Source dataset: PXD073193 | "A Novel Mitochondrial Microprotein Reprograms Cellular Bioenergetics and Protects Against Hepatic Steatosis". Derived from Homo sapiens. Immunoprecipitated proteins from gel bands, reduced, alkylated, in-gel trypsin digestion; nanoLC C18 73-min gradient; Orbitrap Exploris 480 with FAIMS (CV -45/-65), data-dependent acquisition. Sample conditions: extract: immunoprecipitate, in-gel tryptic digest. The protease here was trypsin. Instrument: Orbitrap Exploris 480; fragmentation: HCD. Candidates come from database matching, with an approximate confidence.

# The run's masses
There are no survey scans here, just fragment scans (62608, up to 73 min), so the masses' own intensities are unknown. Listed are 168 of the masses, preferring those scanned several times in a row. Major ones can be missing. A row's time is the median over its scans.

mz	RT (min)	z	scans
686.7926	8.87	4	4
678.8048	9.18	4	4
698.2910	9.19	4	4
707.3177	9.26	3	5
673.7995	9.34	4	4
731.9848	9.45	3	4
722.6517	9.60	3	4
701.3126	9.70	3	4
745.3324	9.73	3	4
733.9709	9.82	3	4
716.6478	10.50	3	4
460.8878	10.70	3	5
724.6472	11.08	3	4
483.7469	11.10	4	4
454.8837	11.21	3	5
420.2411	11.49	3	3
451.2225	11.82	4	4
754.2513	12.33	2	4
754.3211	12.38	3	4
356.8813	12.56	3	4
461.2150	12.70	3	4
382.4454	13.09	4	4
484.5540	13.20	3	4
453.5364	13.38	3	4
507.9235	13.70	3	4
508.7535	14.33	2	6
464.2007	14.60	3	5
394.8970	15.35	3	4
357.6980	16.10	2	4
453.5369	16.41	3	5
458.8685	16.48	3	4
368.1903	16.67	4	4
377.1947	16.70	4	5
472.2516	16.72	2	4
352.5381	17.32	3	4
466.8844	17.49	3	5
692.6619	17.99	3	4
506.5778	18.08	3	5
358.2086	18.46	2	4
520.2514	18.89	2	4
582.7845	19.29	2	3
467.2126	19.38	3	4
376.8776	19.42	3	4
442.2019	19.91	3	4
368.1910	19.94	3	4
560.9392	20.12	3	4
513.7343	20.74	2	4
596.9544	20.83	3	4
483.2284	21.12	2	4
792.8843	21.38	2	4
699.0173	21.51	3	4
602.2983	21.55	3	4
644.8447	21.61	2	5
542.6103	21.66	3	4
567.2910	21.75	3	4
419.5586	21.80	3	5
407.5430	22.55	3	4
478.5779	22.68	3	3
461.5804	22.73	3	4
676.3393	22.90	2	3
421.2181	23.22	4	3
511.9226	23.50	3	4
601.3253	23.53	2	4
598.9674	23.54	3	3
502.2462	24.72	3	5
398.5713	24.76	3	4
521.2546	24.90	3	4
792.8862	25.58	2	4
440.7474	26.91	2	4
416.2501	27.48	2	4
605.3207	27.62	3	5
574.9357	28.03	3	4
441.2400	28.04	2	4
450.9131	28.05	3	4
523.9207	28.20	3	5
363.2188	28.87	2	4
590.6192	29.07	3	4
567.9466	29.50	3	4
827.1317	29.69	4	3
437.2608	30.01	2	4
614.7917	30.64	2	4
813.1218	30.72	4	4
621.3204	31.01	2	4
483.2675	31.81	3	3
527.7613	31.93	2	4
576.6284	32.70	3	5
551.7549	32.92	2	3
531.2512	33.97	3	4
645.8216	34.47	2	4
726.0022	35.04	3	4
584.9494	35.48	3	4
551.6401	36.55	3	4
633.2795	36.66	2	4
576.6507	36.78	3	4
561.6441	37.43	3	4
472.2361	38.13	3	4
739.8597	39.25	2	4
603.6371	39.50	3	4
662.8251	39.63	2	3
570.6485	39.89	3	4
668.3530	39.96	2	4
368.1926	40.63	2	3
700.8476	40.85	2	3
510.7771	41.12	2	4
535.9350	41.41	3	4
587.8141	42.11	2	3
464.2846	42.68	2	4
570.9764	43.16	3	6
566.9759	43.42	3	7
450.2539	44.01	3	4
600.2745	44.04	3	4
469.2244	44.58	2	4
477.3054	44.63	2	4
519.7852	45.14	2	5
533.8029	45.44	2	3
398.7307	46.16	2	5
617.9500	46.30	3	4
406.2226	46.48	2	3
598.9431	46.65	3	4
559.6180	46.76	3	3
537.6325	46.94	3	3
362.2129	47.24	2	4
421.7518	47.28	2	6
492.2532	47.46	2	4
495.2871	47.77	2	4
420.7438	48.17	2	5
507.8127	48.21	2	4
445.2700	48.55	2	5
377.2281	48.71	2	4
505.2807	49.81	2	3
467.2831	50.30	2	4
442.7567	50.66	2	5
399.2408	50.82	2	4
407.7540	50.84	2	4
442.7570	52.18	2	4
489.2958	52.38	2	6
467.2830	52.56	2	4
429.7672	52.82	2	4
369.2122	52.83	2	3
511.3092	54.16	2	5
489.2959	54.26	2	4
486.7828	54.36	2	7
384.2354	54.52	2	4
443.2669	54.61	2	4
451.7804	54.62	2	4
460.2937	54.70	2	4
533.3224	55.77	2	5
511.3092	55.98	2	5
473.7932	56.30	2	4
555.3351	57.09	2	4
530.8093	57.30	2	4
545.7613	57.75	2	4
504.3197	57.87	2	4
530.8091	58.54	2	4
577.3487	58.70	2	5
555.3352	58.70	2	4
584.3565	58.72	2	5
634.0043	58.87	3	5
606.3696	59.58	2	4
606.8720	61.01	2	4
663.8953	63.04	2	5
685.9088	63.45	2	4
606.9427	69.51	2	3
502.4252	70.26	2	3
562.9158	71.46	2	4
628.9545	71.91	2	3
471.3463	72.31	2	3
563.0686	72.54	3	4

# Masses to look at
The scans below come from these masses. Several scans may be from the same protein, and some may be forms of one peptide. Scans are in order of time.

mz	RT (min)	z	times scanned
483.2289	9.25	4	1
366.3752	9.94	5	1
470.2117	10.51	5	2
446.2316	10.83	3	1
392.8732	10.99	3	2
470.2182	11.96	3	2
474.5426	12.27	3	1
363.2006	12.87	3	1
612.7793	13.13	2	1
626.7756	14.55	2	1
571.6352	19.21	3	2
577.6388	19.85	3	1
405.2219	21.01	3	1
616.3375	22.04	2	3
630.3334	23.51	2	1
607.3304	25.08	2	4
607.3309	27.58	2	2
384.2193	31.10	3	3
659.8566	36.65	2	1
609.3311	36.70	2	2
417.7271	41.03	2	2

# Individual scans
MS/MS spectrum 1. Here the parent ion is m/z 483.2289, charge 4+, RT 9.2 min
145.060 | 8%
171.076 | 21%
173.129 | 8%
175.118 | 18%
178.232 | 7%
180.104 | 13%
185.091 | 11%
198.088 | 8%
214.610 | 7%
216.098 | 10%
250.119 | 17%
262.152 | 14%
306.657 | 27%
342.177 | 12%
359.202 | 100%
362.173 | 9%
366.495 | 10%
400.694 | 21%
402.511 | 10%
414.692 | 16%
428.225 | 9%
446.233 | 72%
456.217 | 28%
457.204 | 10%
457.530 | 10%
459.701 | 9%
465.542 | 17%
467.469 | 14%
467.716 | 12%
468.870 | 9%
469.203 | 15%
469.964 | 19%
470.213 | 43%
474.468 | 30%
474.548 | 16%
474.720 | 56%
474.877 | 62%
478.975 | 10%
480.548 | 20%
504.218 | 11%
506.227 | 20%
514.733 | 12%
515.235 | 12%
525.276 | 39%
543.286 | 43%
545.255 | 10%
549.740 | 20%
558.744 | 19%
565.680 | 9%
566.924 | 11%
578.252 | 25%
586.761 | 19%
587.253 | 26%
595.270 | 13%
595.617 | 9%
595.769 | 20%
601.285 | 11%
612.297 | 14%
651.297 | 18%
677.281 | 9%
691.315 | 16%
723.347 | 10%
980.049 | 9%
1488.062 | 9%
Peaks accounted for:
175.118 → y1 +R
262.152 → y2 +S
359.202 → y3 +P
180.104 → y3++
446.233 → y4 +S
543.286 → y5 +P
306.657 → y6++ +S(-18.01)
514.733 → y11++
601.285 → y19+++
216.098 → b2 +QS
595.769 → b13++
342.177 → y3-NH3
428.225 → y4-H2O
525.276 → y5-H2O
723.347 → y7-NH3
362.173 → y7-NH3++
198.088 → b2-H2O
506.227 → b5-NH3
691.315 → b7-NH3
414.692 → b8-NH3++
515.235 → b11-NH3++
558.744 → b12-NH3++
586.761 → b13-H2O++
587.253 → b13-NH3++
651.297 → b14-NH3++
478.975 → precursor-NH3++++
145.060 → GS internal
185.091 → PS internal
Top hit: QSLGHGQHGSGSGQS(-18.01)PSPSR
Match confidence: 0.80
Alternatives: other 0.20
Protein: Hornerin (HRNR, Q86YZ3), a common contaminant, if the peptide is right

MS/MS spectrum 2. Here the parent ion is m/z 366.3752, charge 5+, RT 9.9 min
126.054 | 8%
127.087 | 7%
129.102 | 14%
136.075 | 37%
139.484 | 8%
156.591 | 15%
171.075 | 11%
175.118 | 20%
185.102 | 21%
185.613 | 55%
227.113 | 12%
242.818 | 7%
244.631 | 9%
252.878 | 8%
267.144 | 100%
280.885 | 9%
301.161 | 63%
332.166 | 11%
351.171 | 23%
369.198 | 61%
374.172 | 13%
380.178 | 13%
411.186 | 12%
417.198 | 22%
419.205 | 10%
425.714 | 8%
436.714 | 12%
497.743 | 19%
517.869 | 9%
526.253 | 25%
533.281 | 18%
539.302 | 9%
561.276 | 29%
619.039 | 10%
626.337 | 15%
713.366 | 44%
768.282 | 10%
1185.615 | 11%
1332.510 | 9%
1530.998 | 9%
Peaks accounted for:
175.118 → y1 +R
156.591 → y2++ +H
369.198 → y3 +G
185.102 → y3++
539.302 → y5 +GL
626.337 → y6 +S
713.366 → y7 +S
425.714 → y8++ +H
497.743 → y10++ +SG
332.166 → y10+++
526.253 → y11++ +G
351.171 → y11+++
380.178 → y12+++ +S
301.161 → b3 +SRG
561.276 → b5 +PY
417.198 → y8-NH3++
227.113 → b2-NH3
533.281 → a5
136.075 → immonium Y
Top hit: SRGPYESGSGHSSGLGHR
Match confidence: 0.99
Protein: Hornerin (HRNR, Q86YZ3), a common contaminant

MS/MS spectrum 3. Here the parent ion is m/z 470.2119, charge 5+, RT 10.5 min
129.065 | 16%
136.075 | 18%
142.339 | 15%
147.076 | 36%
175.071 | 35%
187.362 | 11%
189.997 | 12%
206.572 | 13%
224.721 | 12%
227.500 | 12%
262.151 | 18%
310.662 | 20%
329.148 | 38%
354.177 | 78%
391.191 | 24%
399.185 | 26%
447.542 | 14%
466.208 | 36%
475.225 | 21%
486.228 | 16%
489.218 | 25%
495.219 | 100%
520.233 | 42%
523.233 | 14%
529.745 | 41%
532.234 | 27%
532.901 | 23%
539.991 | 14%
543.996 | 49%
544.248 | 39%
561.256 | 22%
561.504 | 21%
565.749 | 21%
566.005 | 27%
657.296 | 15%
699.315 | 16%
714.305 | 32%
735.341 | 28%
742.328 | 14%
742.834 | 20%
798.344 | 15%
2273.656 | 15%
Peaks accounted for:
262.151 → y2 +SR
391.191 → y3 +E
520.233 → y4 +Q(+0.98)
657.296 → y5 +H
329.148 → y5++
714.305 → y6 +G
486.228 → y9++ +SGL
529.745 → y10++ +S
399.185 → y11+++ +H
466.208 → y14+++ +GSG
742.328 → y15++ +S
495.219 → y15+++
175.071 → b2 +SS
475.225 → b5 +SRG
735.341 → b7 +PY
798.344 → y16-NH3++
147.076 → a2
136.075 → immonium Y
742.834 → y15++ 13C
Top hit: SSSRGPYESGSGHSSGLGHQ(+0.98)ESR
Match confidence: 0.99
Protein: Hornerin (HRNR, Q86YZ3), a common contaminant

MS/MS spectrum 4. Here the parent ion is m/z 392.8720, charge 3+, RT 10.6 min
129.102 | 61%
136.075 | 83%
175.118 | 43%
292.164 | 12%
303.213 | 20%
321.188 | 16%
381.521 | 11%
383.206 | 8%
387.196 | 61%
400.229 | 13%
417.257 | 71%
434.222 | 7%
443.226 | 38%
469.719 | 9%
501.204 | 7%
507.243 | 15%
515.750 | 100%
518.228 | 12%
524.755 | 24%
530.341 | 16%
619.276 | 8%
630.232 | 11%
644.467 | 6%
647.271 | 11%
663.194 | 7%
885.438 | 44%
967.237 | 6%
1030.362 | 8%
Peaks accounted for:
175.118 → y1 +R
303.213 → y2 +K
417.257 → y3 +N
530.341 → y4 +I
321.188 → y5++ +E(-18.01)
885.438 → y7 +ED
443.226 → y7++
524.755 → y8++ +Y
292.164 → b2 +KY
647.271 → b5 +EDE(-18.01)
400.229 → y3-NH3
434.222 → y7-H2O++
515.750 → y8-H2O++
518.228 → b4-H2O
630.232 → b5-NH3
387.196 → precursor-NH3+++
136.075 → immonium Y
Top hit: KYEDE(-18.01)INKR
Match confidence: 0.30
Alternatives: KYE(-18.01)DEINKR 0.30; KYED(-18.01)EINKR 0.30
Protein: Keratin, type II cytoskeletal 1 (KRT1, P04264) (or a close relative), a common contaminant

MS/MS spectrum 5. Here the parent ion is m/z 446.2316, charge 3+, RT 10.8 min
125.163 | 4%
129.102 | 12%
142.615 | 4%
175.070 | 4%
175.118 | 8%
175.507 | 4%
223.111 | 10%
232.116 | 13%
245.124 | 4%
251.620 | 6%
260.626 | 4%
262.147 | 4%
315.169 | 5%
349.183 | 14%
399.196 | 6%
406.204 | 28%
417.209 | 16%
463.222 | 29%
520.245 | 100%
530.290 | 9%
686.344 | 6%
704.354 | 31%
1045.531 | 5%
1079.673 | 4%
Peaks accounted for:
175.118 → y1 +R
262.147 → y2 +S
349.183 → y3 +S
406.204 → y4 +G
463.222 → y5 +G
232.116 → y5++
520.245 → y6 +G
260.626 → y6++
175.070 → b2 +SS
704.354 → b8
245.124 → y2-NH3
223.111 → y5-H2O++
251.620 → y6-H2O++
315.169 → b7-H2O++
686.344 → b8-H2O
Top hit: SSIKGSSGLGGGSSR
Match confidence: 0.99
Protein: Keratin, type I cytoskeletal 17 (KRT17, Q04695) (or a close relative), a common contaminant

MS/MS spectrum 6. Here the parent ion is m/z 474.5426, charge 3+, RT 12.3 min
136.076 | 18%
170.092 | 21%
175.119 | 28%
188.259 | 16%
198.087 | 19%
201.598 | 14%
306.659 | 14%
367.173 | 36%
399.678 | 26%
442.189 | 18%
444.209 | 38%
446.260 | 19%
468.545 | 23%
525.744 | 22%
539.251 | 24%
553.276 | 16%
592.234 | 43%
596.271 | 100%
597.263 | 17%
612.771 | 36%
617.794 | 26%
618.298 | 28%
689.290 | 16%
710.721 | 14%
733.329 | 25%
Peaks accounted for:
175.119 → y1 +R
539.251 → y5
596.271 → y6 +G
733.329 → y7 +H
367.173 → y7++
444.209 → y9++ +GP
525.744 → y10++ +Y
612.771 → y12++ +SS
198.087 → b2 +QS(-18.01)
592.234 → b6
689.290 → b7 +P
442.189 → b9++ +HG
170.092 → a2
468.545 → precursor-H2O+++
136.076 → immonium Y
Top hit: QS(-18.01)SSYGPHGYGSGR
Match confidence: 0.80
Alternatives: other 0.20
Protein: Hornerin (HRNR, Q86YZ3), a common contaminant, if the peptide is right

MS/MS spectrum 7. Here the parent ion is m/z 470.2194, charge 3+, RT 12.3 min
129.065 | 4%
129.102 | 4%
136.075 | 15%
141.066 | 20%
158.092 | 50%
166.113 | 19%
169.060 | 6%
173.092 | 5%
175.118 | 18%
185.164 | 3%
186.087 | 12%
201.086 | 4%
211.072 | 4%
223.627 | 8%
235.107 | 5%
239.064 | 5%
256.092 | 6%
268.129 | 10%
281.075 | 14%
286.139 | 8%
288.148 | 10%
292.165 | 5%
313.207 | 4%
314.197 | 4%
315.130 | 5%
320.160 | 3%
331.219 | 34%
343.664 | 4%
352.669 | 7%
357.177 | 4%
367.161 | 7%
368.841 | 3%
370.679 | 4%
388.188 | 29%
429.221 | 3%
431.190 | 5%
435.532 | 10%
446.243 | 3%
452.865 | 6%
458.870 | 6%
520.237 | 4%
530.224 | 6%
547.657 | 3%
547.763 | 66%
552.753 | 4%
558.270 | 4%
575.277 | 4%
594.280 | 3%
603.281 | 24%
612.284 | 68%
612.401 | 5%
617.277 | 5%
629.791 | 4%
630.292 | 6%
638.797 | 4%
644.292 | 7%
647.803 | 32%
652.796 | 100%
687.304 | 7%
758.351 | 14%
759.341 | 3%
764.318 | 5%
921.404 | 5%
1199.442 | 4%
Peaks accounted for:
175.118 → y1 +R
331.219 → y2 +R
166.113 → y2++
446.243 → y3 +D
223.627 → y3++
288.148 → y4++ +E
352.669 → y5++ +E
388.188 → y6++ +A
547.763 → y8++ +K(+27.99)Y
612.284 → y9++ +E
647.803 → y10++ +A
186.087 → b2 +NA
315.130 → b3 +E
313.207 → y2-H2O
429.221 → y3-NH3
343.664 → y5-H2O++
921.404 → y7-NH3
603.281 → y9-H2O++
638.797 → y10-H2O++
169.060 → b2-NH3
687.304 → b6-H2O
158.092 → a2
173.092 → AE-CO internal
201.086 → AE internal
235.107 → YA internal
268.129 → EK(+27.99)-H2O internal
286.139 → EK(+27.99) internal
292.165 → K(+27.99)Y-CO internal
320.160 → K(+27.99)Y internal
357.177 → AEK(+27.99) internal
520.237 → AEK(+27.99)Y internal
136.075 → immonium Y
Top hit: NAEK(+27.99)YAEEDRR
Match confidence: 0.90
Protein: Stress-70 protein, mitochondrial (HSPA9, P38646)

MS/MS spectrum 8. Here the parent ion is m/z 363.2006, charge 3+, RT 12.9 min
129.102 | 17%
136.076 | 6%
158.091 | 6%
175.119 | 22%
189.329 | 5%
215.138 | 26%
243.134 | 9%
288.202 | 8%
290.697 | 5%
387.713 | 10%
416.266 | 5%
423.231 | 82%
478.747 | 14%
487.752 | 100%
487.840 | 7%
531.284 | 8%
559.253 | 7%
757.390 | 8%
Peaks accounted for:
175.119 → y1 +R
288.202 → y2 +L
531.284 → y4 +DQ
387.713 → y6++ +SR
423.231 → y7++ +A
487.752 → y8++ +E
243.134 → b2 +LE
158.091 → y1-NH3
757.390 → y6-NH3
478.747 → y8-H2O++
215.138 → a2
Top hit: LEASRDQLR
Match confidence: 0.99
Protein: Threonine--tRNA ligase, mitochondrial (TARS2, Q9BW92)

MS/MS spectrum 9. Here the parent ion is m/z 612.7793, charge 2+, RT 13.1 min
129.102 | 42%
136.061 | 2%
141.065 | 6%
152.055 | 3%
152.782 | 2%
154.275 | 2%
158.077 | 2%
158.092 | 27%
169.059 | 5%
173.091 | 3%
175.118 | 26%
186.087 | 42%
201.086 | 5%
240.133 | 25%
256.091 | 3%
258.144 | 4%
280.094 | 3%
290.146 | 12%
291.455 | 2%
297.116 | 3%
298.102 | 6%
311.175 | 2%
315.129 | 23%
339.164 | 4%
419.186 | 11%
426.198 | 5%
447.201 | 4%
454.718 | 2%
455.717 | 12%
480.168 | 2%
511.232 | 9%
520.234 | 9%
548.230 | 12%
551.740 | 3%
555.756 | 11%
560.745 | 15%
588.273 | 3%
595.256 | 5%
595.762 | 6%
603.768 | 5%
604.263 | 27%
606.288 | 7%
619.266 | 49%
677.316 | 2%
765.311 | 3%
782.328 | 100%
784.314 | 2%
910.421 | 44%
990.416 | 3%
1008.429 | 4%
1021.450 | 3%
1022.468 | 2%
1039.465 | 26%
Against scan 7, this peptide measures about 184.09 Da lighter. Shared peaks include scan 7's b2, b3 and y1. Moved by the same mass, divided by the ion's charge: scan 7's y8++ to 455.717 (y7++ here), y9++ to 520.234 (y8++ here), y10++ to 555.756 (y9++ here).
Peaks accounted for:
175.118 → y1 +R
290.146 → y2 +D
419.186 → y3 +E
548.230 → y4 +E
619.266 → y5 +A
782.328 → y6 +Y
910.421 → y7 +K
455.717 → y7++
1039.465 → y8 +E
520.234 → y8++
555.756 → y9++ +A
186.087 → b2 +NA
315.129 → b3 +E
606.288 → b5 +KY
677.316 → b6 +A
339.164 → b6++
765.311 → y6-NH3
447.201 → y7-NH3++
1021.450 → y8-H2O
511.232 → y8-H2O++
169.059 → b2-NH3
297.116 → b3-H2O
298.102 → b3-NH3
426.198 → b4-NH3
588.273 → b5-H2O
158.092 → a2
603.768 → precursor-H2O++
604.263 → precursor-NH3++
173.091 → AE-CO internal
201.086 → AE internal
240.133 → EK-H2O internal
258.144 → EK internal
Top hit: NAEKYAEEDR
Match confidence: 0.99
Protein: Stress-70 protein, mitochondrial (HSPA9, P38646)

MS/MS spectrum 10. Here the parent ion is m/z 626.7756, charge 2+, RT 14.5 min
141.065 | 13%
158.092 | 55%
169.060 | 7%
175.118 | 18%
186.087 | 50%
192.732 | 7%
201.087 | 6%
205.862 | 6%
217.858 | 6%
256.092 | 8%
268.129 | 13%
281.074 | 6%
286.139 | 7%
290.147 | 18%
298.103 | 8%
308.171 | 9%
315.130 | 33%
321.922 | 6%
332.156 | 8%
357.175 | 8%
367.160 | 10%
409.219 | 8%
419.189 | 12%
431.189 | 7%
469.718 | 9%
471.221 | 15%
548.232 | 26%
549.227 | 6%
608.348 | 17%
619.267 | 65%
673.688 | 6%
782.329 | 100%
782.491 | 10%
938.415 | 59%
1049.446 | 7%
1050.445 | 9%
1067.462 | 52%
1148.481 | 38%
Relative to scan 9, this peptide measures about 27.99 Da heavier. Shared peaks include scan 9's b2, b3, y1, y2, y3, y4, y5 and y6. Moved by the same mass, divided by the ion's charge: scan 9's y7 to 938.415, y7++ to 469.718, y8 to 1067.462.
Peaks accounted for:
175.118 → y1 +R
290.147 → y2 +D
419.189 → y3 +E
548.232 → y4 +E
619.267 → y5 +A
782.329 → y6 +Y
938.415 → y7 +K(+27.99)
469.718 → y7++
1067.462 → y8 +E
186.087 → b2 +NA
315.130 → b3 +E
471.221 → b4 +K(+27.99)
1049.446 → y8-H2O
1050.445 → y8-NH3
169.060 → b2-NH3
298.103 → b3-NH3
158.092 → a2
201.087 → AE internal
268.129 → EK(+27.99)-H2O internal
286.139 → EK(+27.99) internal
357.175 → AEK(+27.99) internal
Top hit: NAEK(+27.99)YAEEDR
Match confidence: 0.90
Protein: Stress-70 protein, mitochondrial (HSPA9, P38646)

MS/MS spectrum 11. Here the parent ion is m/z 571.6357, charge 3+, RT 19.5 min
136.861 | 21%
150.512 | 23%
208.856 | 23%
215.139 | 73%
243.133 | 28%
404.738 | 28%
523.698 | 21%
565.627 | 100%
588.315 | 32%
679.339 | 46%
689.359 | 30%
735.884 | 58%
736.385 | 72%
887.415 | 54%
Peaks accounted for:
588.315 → y5
689.359 → y6 +T
887.415 → y8 +SE(-18.01)
679.339 → y12++
735.884 → y13++ +L
243.133 → b2 +EL
404.738 → b7-H2O++
215.139 → a2
565.627 → precursor-H2O+++
736.385 → y13++ 13C
Top hit: ELLARKDSE(-18.01)TGENIR
Match confidence: 0.15
Alternatives: ELLARKDS(-18.01)ETGENIR 0.15; ELLARKD(-18.01)SETGENIR 0.10; other 0.60
Protein: Stress-70 protein, mitochondrial (HSPA9, P38646), if the peptide is right

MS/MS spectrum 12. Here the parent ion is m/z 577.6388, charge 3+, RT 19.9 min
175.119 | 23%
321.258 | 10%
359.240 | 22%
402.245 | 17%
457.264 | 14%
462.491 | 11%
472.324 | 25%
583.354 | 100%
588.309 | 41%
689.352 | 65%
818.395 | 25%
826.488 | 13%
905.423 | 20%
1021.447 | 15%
Peaks accounted for:
175.119 → y1 +R
402.245 → y3 +NI
588.309 → y5 +GE
689.352 → y6 +T
818.395 → y7 +E
905.423 → y8 +S
583.354 → b5
826.488 → b7 +KD
457.264 → b8++ +S
Top hit: ELLARKDSETGENIR
Match confidence: 0.99
Protein: Stress-70 protein, mitochondrial (HSPA9, P38646)

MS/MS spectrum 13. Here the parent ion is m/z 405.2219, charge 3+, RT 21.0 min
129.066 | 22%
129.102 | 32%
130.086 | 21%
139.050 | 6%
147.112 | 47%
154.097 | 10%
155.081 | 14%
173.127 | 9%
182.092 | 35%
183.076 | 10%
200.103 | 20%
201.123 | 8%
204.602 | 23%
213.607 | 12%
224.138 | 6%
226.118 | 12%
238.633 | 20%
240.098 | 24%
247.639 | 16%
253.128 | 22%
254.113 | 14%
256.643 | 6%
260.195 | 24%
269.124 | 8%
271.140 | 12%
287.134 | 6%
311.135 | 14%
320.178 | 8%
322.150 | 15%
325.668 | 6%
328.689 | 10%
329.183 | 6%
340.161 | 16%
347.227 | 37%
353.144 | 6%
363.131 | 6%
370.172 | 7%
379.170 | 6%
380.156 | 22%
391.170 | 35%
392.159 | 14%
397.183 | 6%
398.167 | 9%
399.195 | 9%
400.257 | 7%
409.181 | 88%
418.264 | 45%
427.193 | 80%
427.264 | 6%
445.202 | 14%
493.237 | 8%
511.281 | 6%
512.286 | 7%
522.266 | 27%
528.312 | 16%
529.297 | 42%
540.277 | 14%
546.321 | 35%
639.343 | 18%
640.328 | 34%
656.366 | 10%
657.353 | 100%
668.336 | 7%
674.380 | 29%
Peaks accounted for:
147.112 → y1 +K
260.195 → y2 +L
347.227 → y3 +S
418.264 → y4 +A
546.321 → y5 +Q
674.380 → y6 +Q
200.103 → b2 +QA
271.140 → b3 +A
340.161 → b4 +S(-18.01)
427.193 → b5 +S
540.277 → b6 +L
668.336 → b7 +Q
129.102 → y1-H2O
130.086 → y1-NH3
400.257 → y4-H2O
201.123 → y4-NH3++
528.312 → y5-H2O
529.297 → y5-NH3
656.366 → y6-H2O
657.353 → y6-NH3
328.689 → y6-H2O++
329.183 → y6-NH3++
182.092 → b2-H2O
183.076 → b2-NH3
253.128 → b3-H2O
254.113 → b3-NH3
322.150 → b4-H2O
409.181 → b5-H2O
522.266 → b6-H2O
399.195 → a5
269.124 → QAS-H2O internal
287.134 → QAS internal
Top hit: QAAS(-18.01)SLQQASLK
Match confidence: 0.70
Alternatives: QAASS(-18.01)LQQASLK 0.15
Protein: Stress-70 protein, mitochondrial (HSPA9, P38646)

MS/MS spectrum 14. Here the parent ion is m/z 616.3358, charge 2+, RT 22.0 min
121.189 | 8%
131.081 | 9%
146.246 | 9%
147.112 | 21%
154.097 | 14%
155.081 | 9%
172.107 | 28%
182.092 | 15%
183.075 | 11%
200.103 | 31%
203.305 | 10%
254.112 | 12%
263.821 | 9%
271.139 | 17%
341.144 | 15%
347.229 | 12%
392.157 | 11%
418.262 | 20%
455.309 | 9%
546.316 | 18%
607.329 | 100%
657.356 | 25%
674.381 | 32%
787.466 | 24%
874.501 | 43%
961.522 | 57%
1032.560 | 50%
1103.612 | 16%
Peaks accounted for:
147.112 → y1 +K
347.229 → y3 +SL
418.262 → y4 +A
546.316 → y5 +Q
674.381 → y6 +Q
787.466 → y7 +L
874.501 → y8 +S
961.522 → y9 +S
1032.560 → y10 +A
1103.612 → y11 +A
200.103 → b2 +QA
271.139 → b3 +A
657.356 → y6-NH3
182.092 → b2-H2O
183.075 → b2-NH3
254.112 → b3-NH3
341.144 → b4-NH3
172.107 → a2
607.329 → precursor-H2O++
Top hit: QAASSLQQASLK
Match confidence: 0.99
Protein: Stress-70 protein, mitochondrial (HSPA9, P38646)

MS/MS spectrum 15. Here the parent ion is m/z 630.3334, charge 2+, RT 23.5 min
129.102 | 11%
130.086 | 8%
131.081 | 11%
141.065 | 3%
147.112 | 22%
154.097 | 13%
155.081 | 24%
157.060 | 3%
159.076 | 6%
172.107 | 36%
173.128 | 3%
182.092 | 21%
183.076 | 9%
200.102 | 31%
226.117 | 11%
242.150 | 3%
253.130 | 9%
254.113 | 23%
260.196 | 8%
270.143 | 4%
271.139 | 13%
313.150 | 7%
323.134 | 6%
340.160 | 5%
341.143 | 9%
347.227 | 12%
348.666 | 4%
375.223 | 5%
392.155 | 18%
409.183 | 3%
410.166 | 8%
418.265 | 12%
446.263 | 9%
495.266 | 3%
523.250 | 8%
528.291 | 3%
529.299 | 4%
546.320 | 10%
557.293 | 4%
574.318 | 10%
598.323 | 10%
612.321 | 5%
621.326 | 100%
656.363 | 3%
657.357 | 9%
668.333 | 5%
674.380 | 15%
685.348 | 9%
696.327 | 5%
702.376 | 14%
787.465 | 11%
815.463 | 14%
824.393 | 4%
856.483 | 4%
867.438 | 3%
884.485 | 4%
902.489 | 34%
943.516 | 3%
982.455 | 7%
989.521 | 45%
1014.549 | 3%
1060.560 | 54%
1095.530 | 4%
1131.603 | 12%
Compared with scan 14, this peptide measures about 28.00 Da heavier. The peaks in common include scan 14's b2, b3, y1, y3, y4, y5, y6 and y7. Shifted by that mass: that scan's y8 to 902.489, y9 to 989.521, y10 to 1060.560, y11 to 1131.603.
Peaks accounted for:
147.112 → y1 +K
260.196 → y2 +L
347.227 → y3 +S
418.265 → y4 +A
546.320 → y5 +Q
674.380 → y6 +Q
787.465 → y7 +L
902.489 → y8 +S(+27.99)
989.521 → y9 +S
495.266 → y9++
1060.560 → y10 +A
1131.603 → y11 +A
200.102 → b2 +QA
271.139 → b3 +A
129.102 → y1-H2O
130.086 → y1-NH3
529.299 → y5-NH3
656.363 → y6-H2O
657.357 → y6-NH3
884.485 → y8-H2O
557.293 → y11-H2O++
182.092 → b2-H2O
183.076 → b2-NH3
253.130 → b3-H2O
254.113 → b3-NH3
340.160 → b4-H2O
341.143 → b4-NH3
696.327 → b7-H2O
824.393 → b8-H2O
982.455 → b10-H2O
1095.530 → b11-H2O
172.107 → a2
621.326 → precursor-H2O++
131.081 → AS-CO internal
141.065 → AS-H2O internal
159.076 → AS internal
242.150 → LQ internal
Top hit: QAASS(+27.99)LQQASLK
Match confidence: 0.70
Alternatives: QAASSLQQAS(+27.99)LK 0.15; other 0.15
Protein: Stress-70 protein, mitochondrial (HSPA9, P38646)

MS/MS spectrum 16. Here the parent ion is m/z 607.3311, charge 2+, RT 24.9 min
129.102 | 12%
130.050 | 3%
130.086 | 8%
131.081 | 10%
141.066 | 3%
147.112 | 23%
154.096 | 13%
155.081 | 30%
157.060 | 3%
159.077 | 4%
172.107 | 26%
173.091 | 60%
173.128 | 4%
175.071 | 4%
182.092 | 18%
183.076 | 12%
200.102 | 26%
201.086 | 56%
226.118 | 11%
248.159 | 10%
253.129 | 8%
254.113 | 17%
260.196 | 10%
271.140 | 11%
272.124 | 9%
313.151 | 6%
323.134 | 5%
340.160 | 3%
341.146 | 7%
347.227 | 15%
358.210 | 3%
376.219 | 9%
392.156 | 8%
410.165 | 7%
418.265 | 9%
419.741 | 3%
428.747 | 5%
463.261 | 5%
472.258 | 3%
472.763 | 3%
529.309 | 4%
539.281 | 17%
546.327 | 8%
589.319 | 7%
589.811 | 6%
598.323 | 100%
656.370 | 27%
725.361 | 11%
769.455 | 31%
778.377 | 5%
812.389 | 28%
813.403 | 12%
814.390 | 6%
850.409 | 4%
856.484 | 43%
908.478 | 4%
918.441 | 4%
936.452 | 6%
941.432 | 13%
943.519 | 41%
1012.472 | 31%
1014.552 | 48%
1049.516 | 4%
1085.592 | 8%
Peaks accounted for:
147.112 → y1 +K
260.196 → y2 +L
347.227 → y3 +S
418.265 → y4 +A
546.327 → y5 +Q
856.484 → y8 +S(-18.01)LQ
428.747 → y8++
943.519 → y9 +S
472.258 → y9++
1014.552 → y10 +A
1085.592 → y11 +A
200.102 → b2 +QA
271.140 → b3 +A
129.102 → y1-H2O
130.086 → y1-NH3
656.370 → y6-H2O
769.455 → y7-H2O
419.741 → y8-H2O++
463.261 → y9-H2O++
182.092 → b2-H2O
183.076 → b2-NH3
253.129 → b3-H2O
254.113 → b3-NH3
340.160 → b4-H2O
341.146 → b4-NH3
410.165 → b5-NH3
778.377 → b8-H2O
850.409 → b9-NH3
936.452 → b10-H2O
172.107 → a2
598.323 → precursor-H2O++
131.081 → AS-CO internal
141.066 → AS-H2O internal
157.060 → SS(-18.01) internal
159.077 → AS internal
472.763 → y9++ 13C
Top hit: QAASS(-18.01)LQQASLK
Match confidence: 0.35
Alternatives: other 0.65
Protein: Stress-70 protein, mitochondrial (HSPA9, P38646), if the peptide is right

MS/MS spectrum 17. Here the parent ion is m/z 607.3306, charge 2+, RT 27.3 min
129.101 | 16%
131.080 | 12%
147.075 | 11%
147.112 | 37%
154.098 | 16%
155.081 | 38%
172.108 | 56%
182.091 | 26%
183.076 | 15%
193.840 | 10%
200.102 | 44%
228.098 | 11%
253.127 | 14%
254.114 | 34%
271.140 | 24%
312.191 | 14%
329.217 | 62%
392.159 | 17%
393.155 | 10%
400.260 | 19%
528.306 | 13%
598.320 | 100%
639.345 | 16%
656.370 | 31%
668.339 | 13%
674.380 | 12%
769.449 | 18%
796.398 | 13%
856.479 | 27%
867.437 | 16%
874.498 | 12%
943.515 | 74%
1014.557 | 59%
Peaks accounted for: none made
Top hit: unknown

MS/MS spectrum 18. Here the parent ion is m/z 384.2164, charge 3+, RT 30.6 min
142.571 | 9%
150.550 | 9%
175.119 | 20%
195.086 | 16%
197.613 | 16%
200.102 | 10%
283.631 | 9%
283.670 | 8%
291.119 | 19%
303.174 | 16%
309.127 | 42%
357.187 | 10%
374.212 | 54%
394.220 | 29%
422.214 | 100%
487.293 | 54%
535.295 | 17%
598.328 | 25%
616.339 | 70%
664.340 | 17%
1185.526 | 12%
Peaks accounted for: none made
Top hit: no peptide assigned

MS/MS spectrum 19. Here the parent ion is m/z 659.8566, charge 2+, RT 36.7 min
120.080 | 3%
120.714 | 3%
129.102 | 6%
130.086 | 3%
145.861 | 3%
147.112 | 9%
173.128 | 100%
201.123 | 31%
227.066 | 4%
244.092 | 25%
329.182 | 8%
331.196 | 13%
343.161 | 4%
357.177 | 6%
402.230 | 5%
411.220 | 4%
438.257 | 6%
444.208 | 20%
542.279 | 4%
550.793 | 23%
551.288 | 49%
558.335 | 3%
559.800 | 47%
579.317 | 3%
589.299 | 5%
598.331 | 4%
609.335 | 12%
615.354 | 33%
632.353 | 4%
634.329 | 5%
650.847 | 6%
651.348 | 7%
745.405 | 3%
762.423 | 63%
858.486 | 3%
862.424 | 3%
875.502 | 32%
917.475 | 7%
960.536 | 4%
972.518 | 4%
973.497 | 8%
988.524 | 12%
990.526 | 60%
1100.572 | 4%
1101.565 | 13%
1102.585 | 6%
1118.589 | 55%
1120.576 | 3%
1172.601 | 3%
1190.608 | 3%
Peaks accounted for:
147.112 → y1 +K
331.196 → y3 +PS
402.230 → y4 +A
558.335 → y5 +R
615.354 → y6 +G
762.423 → y7 +F
875.502 → y8 +L
438.257 → y8++
990.526 → y9 +D
1118.589 → y10 +Q
559.800 → y10++
609.335 → y11++ +V
201.123 → b2 +TV
329.182 → b3 +Q
444.208 → b4 +D
917.475 → b8
988.524 → b9 +A
1172.601 → b11 +PS
129.102 → y1-H2O
130.086 → y1-NH3
598.331 → y6-NH3
745.405 → y7-NH3
858.486 → y8-NH3
972.518 → y9-H2O
973.497 → y9-NH3
1100.572 → y10-H2O
1101.565 → y10-NH3
550.793 → y10-H2O++
551.288 → y10-NH3++
173.128 → a2
650.847 → precursor-H2O++
651.348 → precursor-NH3++
244.092 → QD internal
343.161 → VQD internal
357.177 → QDL internal
120.080 → immonium F
Top hit: TVQDLFGRAPSK
Match confidence: 0.99
Protein: Stress-70 protein, mitochondrial (HSPA9, P38646)

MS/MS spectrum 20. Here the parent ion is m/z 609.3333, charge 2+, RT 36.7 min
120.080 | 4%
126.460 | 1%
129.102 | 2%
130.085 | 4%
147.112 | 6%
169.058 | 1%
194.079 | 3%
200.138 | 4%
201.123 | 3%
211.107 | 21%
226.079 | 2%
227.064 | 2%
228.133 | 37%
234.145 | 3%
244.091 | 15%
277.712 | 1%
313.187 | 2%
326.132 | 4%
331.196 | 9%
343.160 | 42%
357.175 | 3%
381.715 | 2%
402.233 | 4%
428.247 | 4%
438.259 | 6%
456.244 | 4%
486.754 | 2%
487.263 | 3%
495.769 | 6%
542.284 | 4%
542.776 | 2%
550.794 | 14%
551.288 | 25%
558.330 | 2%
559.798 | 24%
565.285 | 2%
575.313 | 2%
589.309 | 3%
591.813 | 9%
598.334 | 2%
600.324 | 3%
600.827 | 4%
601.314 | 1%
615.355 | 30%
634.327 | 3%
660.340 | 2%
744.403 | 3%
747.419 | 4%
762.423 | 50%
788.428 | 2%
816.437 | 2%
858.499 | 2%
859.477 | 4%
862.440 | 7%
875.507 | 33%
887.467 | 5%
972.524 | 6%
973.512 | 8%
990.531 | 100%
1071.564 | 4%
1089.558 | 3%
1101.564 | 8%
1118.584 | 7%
Against scan 19, the neutral mass is about 101.05 Da lighter. Shared peaks include that scan's y5, y6, y7, y8, y8++, y9, y10 and y10++. Moved by the same mass: scan 19's b3 to 228.133 (b2 here), b4 to 343.160 (b3 here), b8 to 816.437 (b7 here), b9 to 887.467 (b8 here), b11 to 1071.564 (b10 here).
Peaks accounted for:
147.112 → y1 +K
234.145 → y2 +S
331.196 → y3 +P
402.233 → y4 +A
558.330 → y5 +R
615.355 → y6 +G
762.423 → y7 +F
381.715 → y7++
875.507 → y8 +L
438.259 → y8++
990.531 → y9 +D
495.769 → y9++
1118.584 → y10 +Q
559.798 → y10++
228.133 → b2 +VQ
343.160 → b3 +D
456.244 → b4 +L
816.437 → b7 +FGR
887.467 → b8 +A
1071.564 → b10 +PS
129.102 → y1-H2O
130.085 → y1-NH3
313.187 → y3-H2O
598.334 → y6-NH3
972.524 → y9-H2O
973.512 → y9-NH3
1101.564 → y10-NH3
550.794 → y10-H2O++
551.288 → y10-NH3++
211.107 → b2-NH3
326.132 → b3-NH3
200.138 → a2
428.247 → a4
859.477 → a8
600.324 → precursor-H2O++
244.091 → QD internal
357.175 → QDL internal
120.080 → immonium F
600.827 → precursor-H2O++ 13C
Top hit: VQDLFGRAPSK
Match confidence: 0.99
Protein: Stress-70 protein, mitochondrial (HSPA9, P38646)

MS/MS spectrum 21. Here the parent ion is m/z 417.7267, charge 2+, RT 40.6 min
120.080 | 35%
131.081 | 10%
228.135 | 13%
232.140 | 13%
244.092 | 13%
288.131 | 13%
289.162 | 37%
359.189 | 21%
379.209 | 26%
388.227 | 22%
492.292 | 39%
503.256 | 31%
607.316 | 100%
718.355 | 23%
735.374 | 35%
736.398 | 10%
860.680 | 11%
Compared with scan 20, the neutral mass is about 383.21 Da lighter. The peaks in common include scan 20's b2. Moved by the same mass: scan 20's y6 to 232.140 (y2 here), y7 to 379.209 (y3 here), y8 to 492.292 (y4 here), y9 to 607.316 (y5 here), y10 to 735.374 (y6 here).
Peaks accounted for:
232.140 → y2 +GR
379.209 → y3 +F
492.292 → y4 +L
607.316 → y5 +D
735.374 → y6 +Q
228.135 → b2 +VQ
718.355 → y6-NH3
359.189 → y6-H2O++
244.092 → QD internal
120.080 → immonium F
Top hit: VQDLFGR
Match confidence: 0.99
Protein: Stress-70 protein, mitochondrial (HSPA9, P38646)

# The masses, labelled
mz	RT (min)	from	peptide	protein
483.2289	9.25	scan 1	QSLGHGQHGSGSGQS(-18.01)PSPSR (uncertain)	HRNR, a contaminant, if the peptide is right
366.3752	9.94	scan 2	SRGPYESGSGHSSGLGHR	HRNR, a contaminant
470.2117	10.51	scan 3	SSSRGPYESGSGHSSGLGHQ(+0.98)ESR	HRNR, a contaminant
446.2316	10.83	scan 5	SSIKGSSGLGGGSSR	KRT17 (or a close relative), a contaminant
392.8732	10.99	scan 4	KYEDE(-18.01)INKR (site uncertain)	KRT1 (or a close relative), a contaminant
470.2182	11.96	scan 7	NAEK(+27.99)YAEEDRR	HSPA9
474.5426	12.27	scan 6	QS(-18.01)SSYGPHGYGSGR (uncertain)	HRNR, a contaminant, if the peptide is right
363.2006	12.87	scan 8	LEASRDQLR	TARS2
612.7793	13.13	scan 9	NAEKYAEEDR	HSPA9
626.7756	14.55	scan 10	NAEK(+27.99)YAEEDR	HSPA9
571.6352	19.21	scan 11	ELLARKDSE(-18.01)TGENIR (only a guess)	HSPA9, if the peptide is right
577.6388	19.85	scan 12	ELLARKDSETGENIR	HSPA9
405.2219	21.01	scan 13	QAAS(-18.01)SLQQASLK (site uncertain)	HSPA9
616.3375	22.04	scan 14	QAASSLQQASLK	HSPA9
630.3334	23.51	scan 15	QAASS(+27.99)LQQASLK (site uncertain)	HSPA9
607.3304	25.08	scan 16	QAASS(-18.01)LQQASLK (only a guess)	HSPA9, if the peptide is right
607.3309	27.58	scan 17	unlabelled	-
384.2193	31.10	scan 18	unlabelled	-
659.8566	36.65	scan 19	TVQDLFGRAPSK	HSPA9
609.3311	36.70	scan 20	VQDLFGRAPSK	HSPA9
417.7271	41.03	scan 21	VQDLFGR	HSPA9

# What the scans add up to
- Scans 2 and 3: 2 peptides of Hornerin (HRNR, Q86YZ3), a common contaminant. These scans cover residues 568-590 and 1036-1053 of its 2850 residues. Scans 1 and 6 may belong here too.
- Scans 7, 9, 10, 12, 13, 14, 15, 19, 20 and 21: 7 peptides of Stress-70 protein, mitochondrial (HSPA9, P38646). These scans cover residues 398-409, 564-574 and 620-646 of its 679 residues. Scans 11 and 16 may belong here too.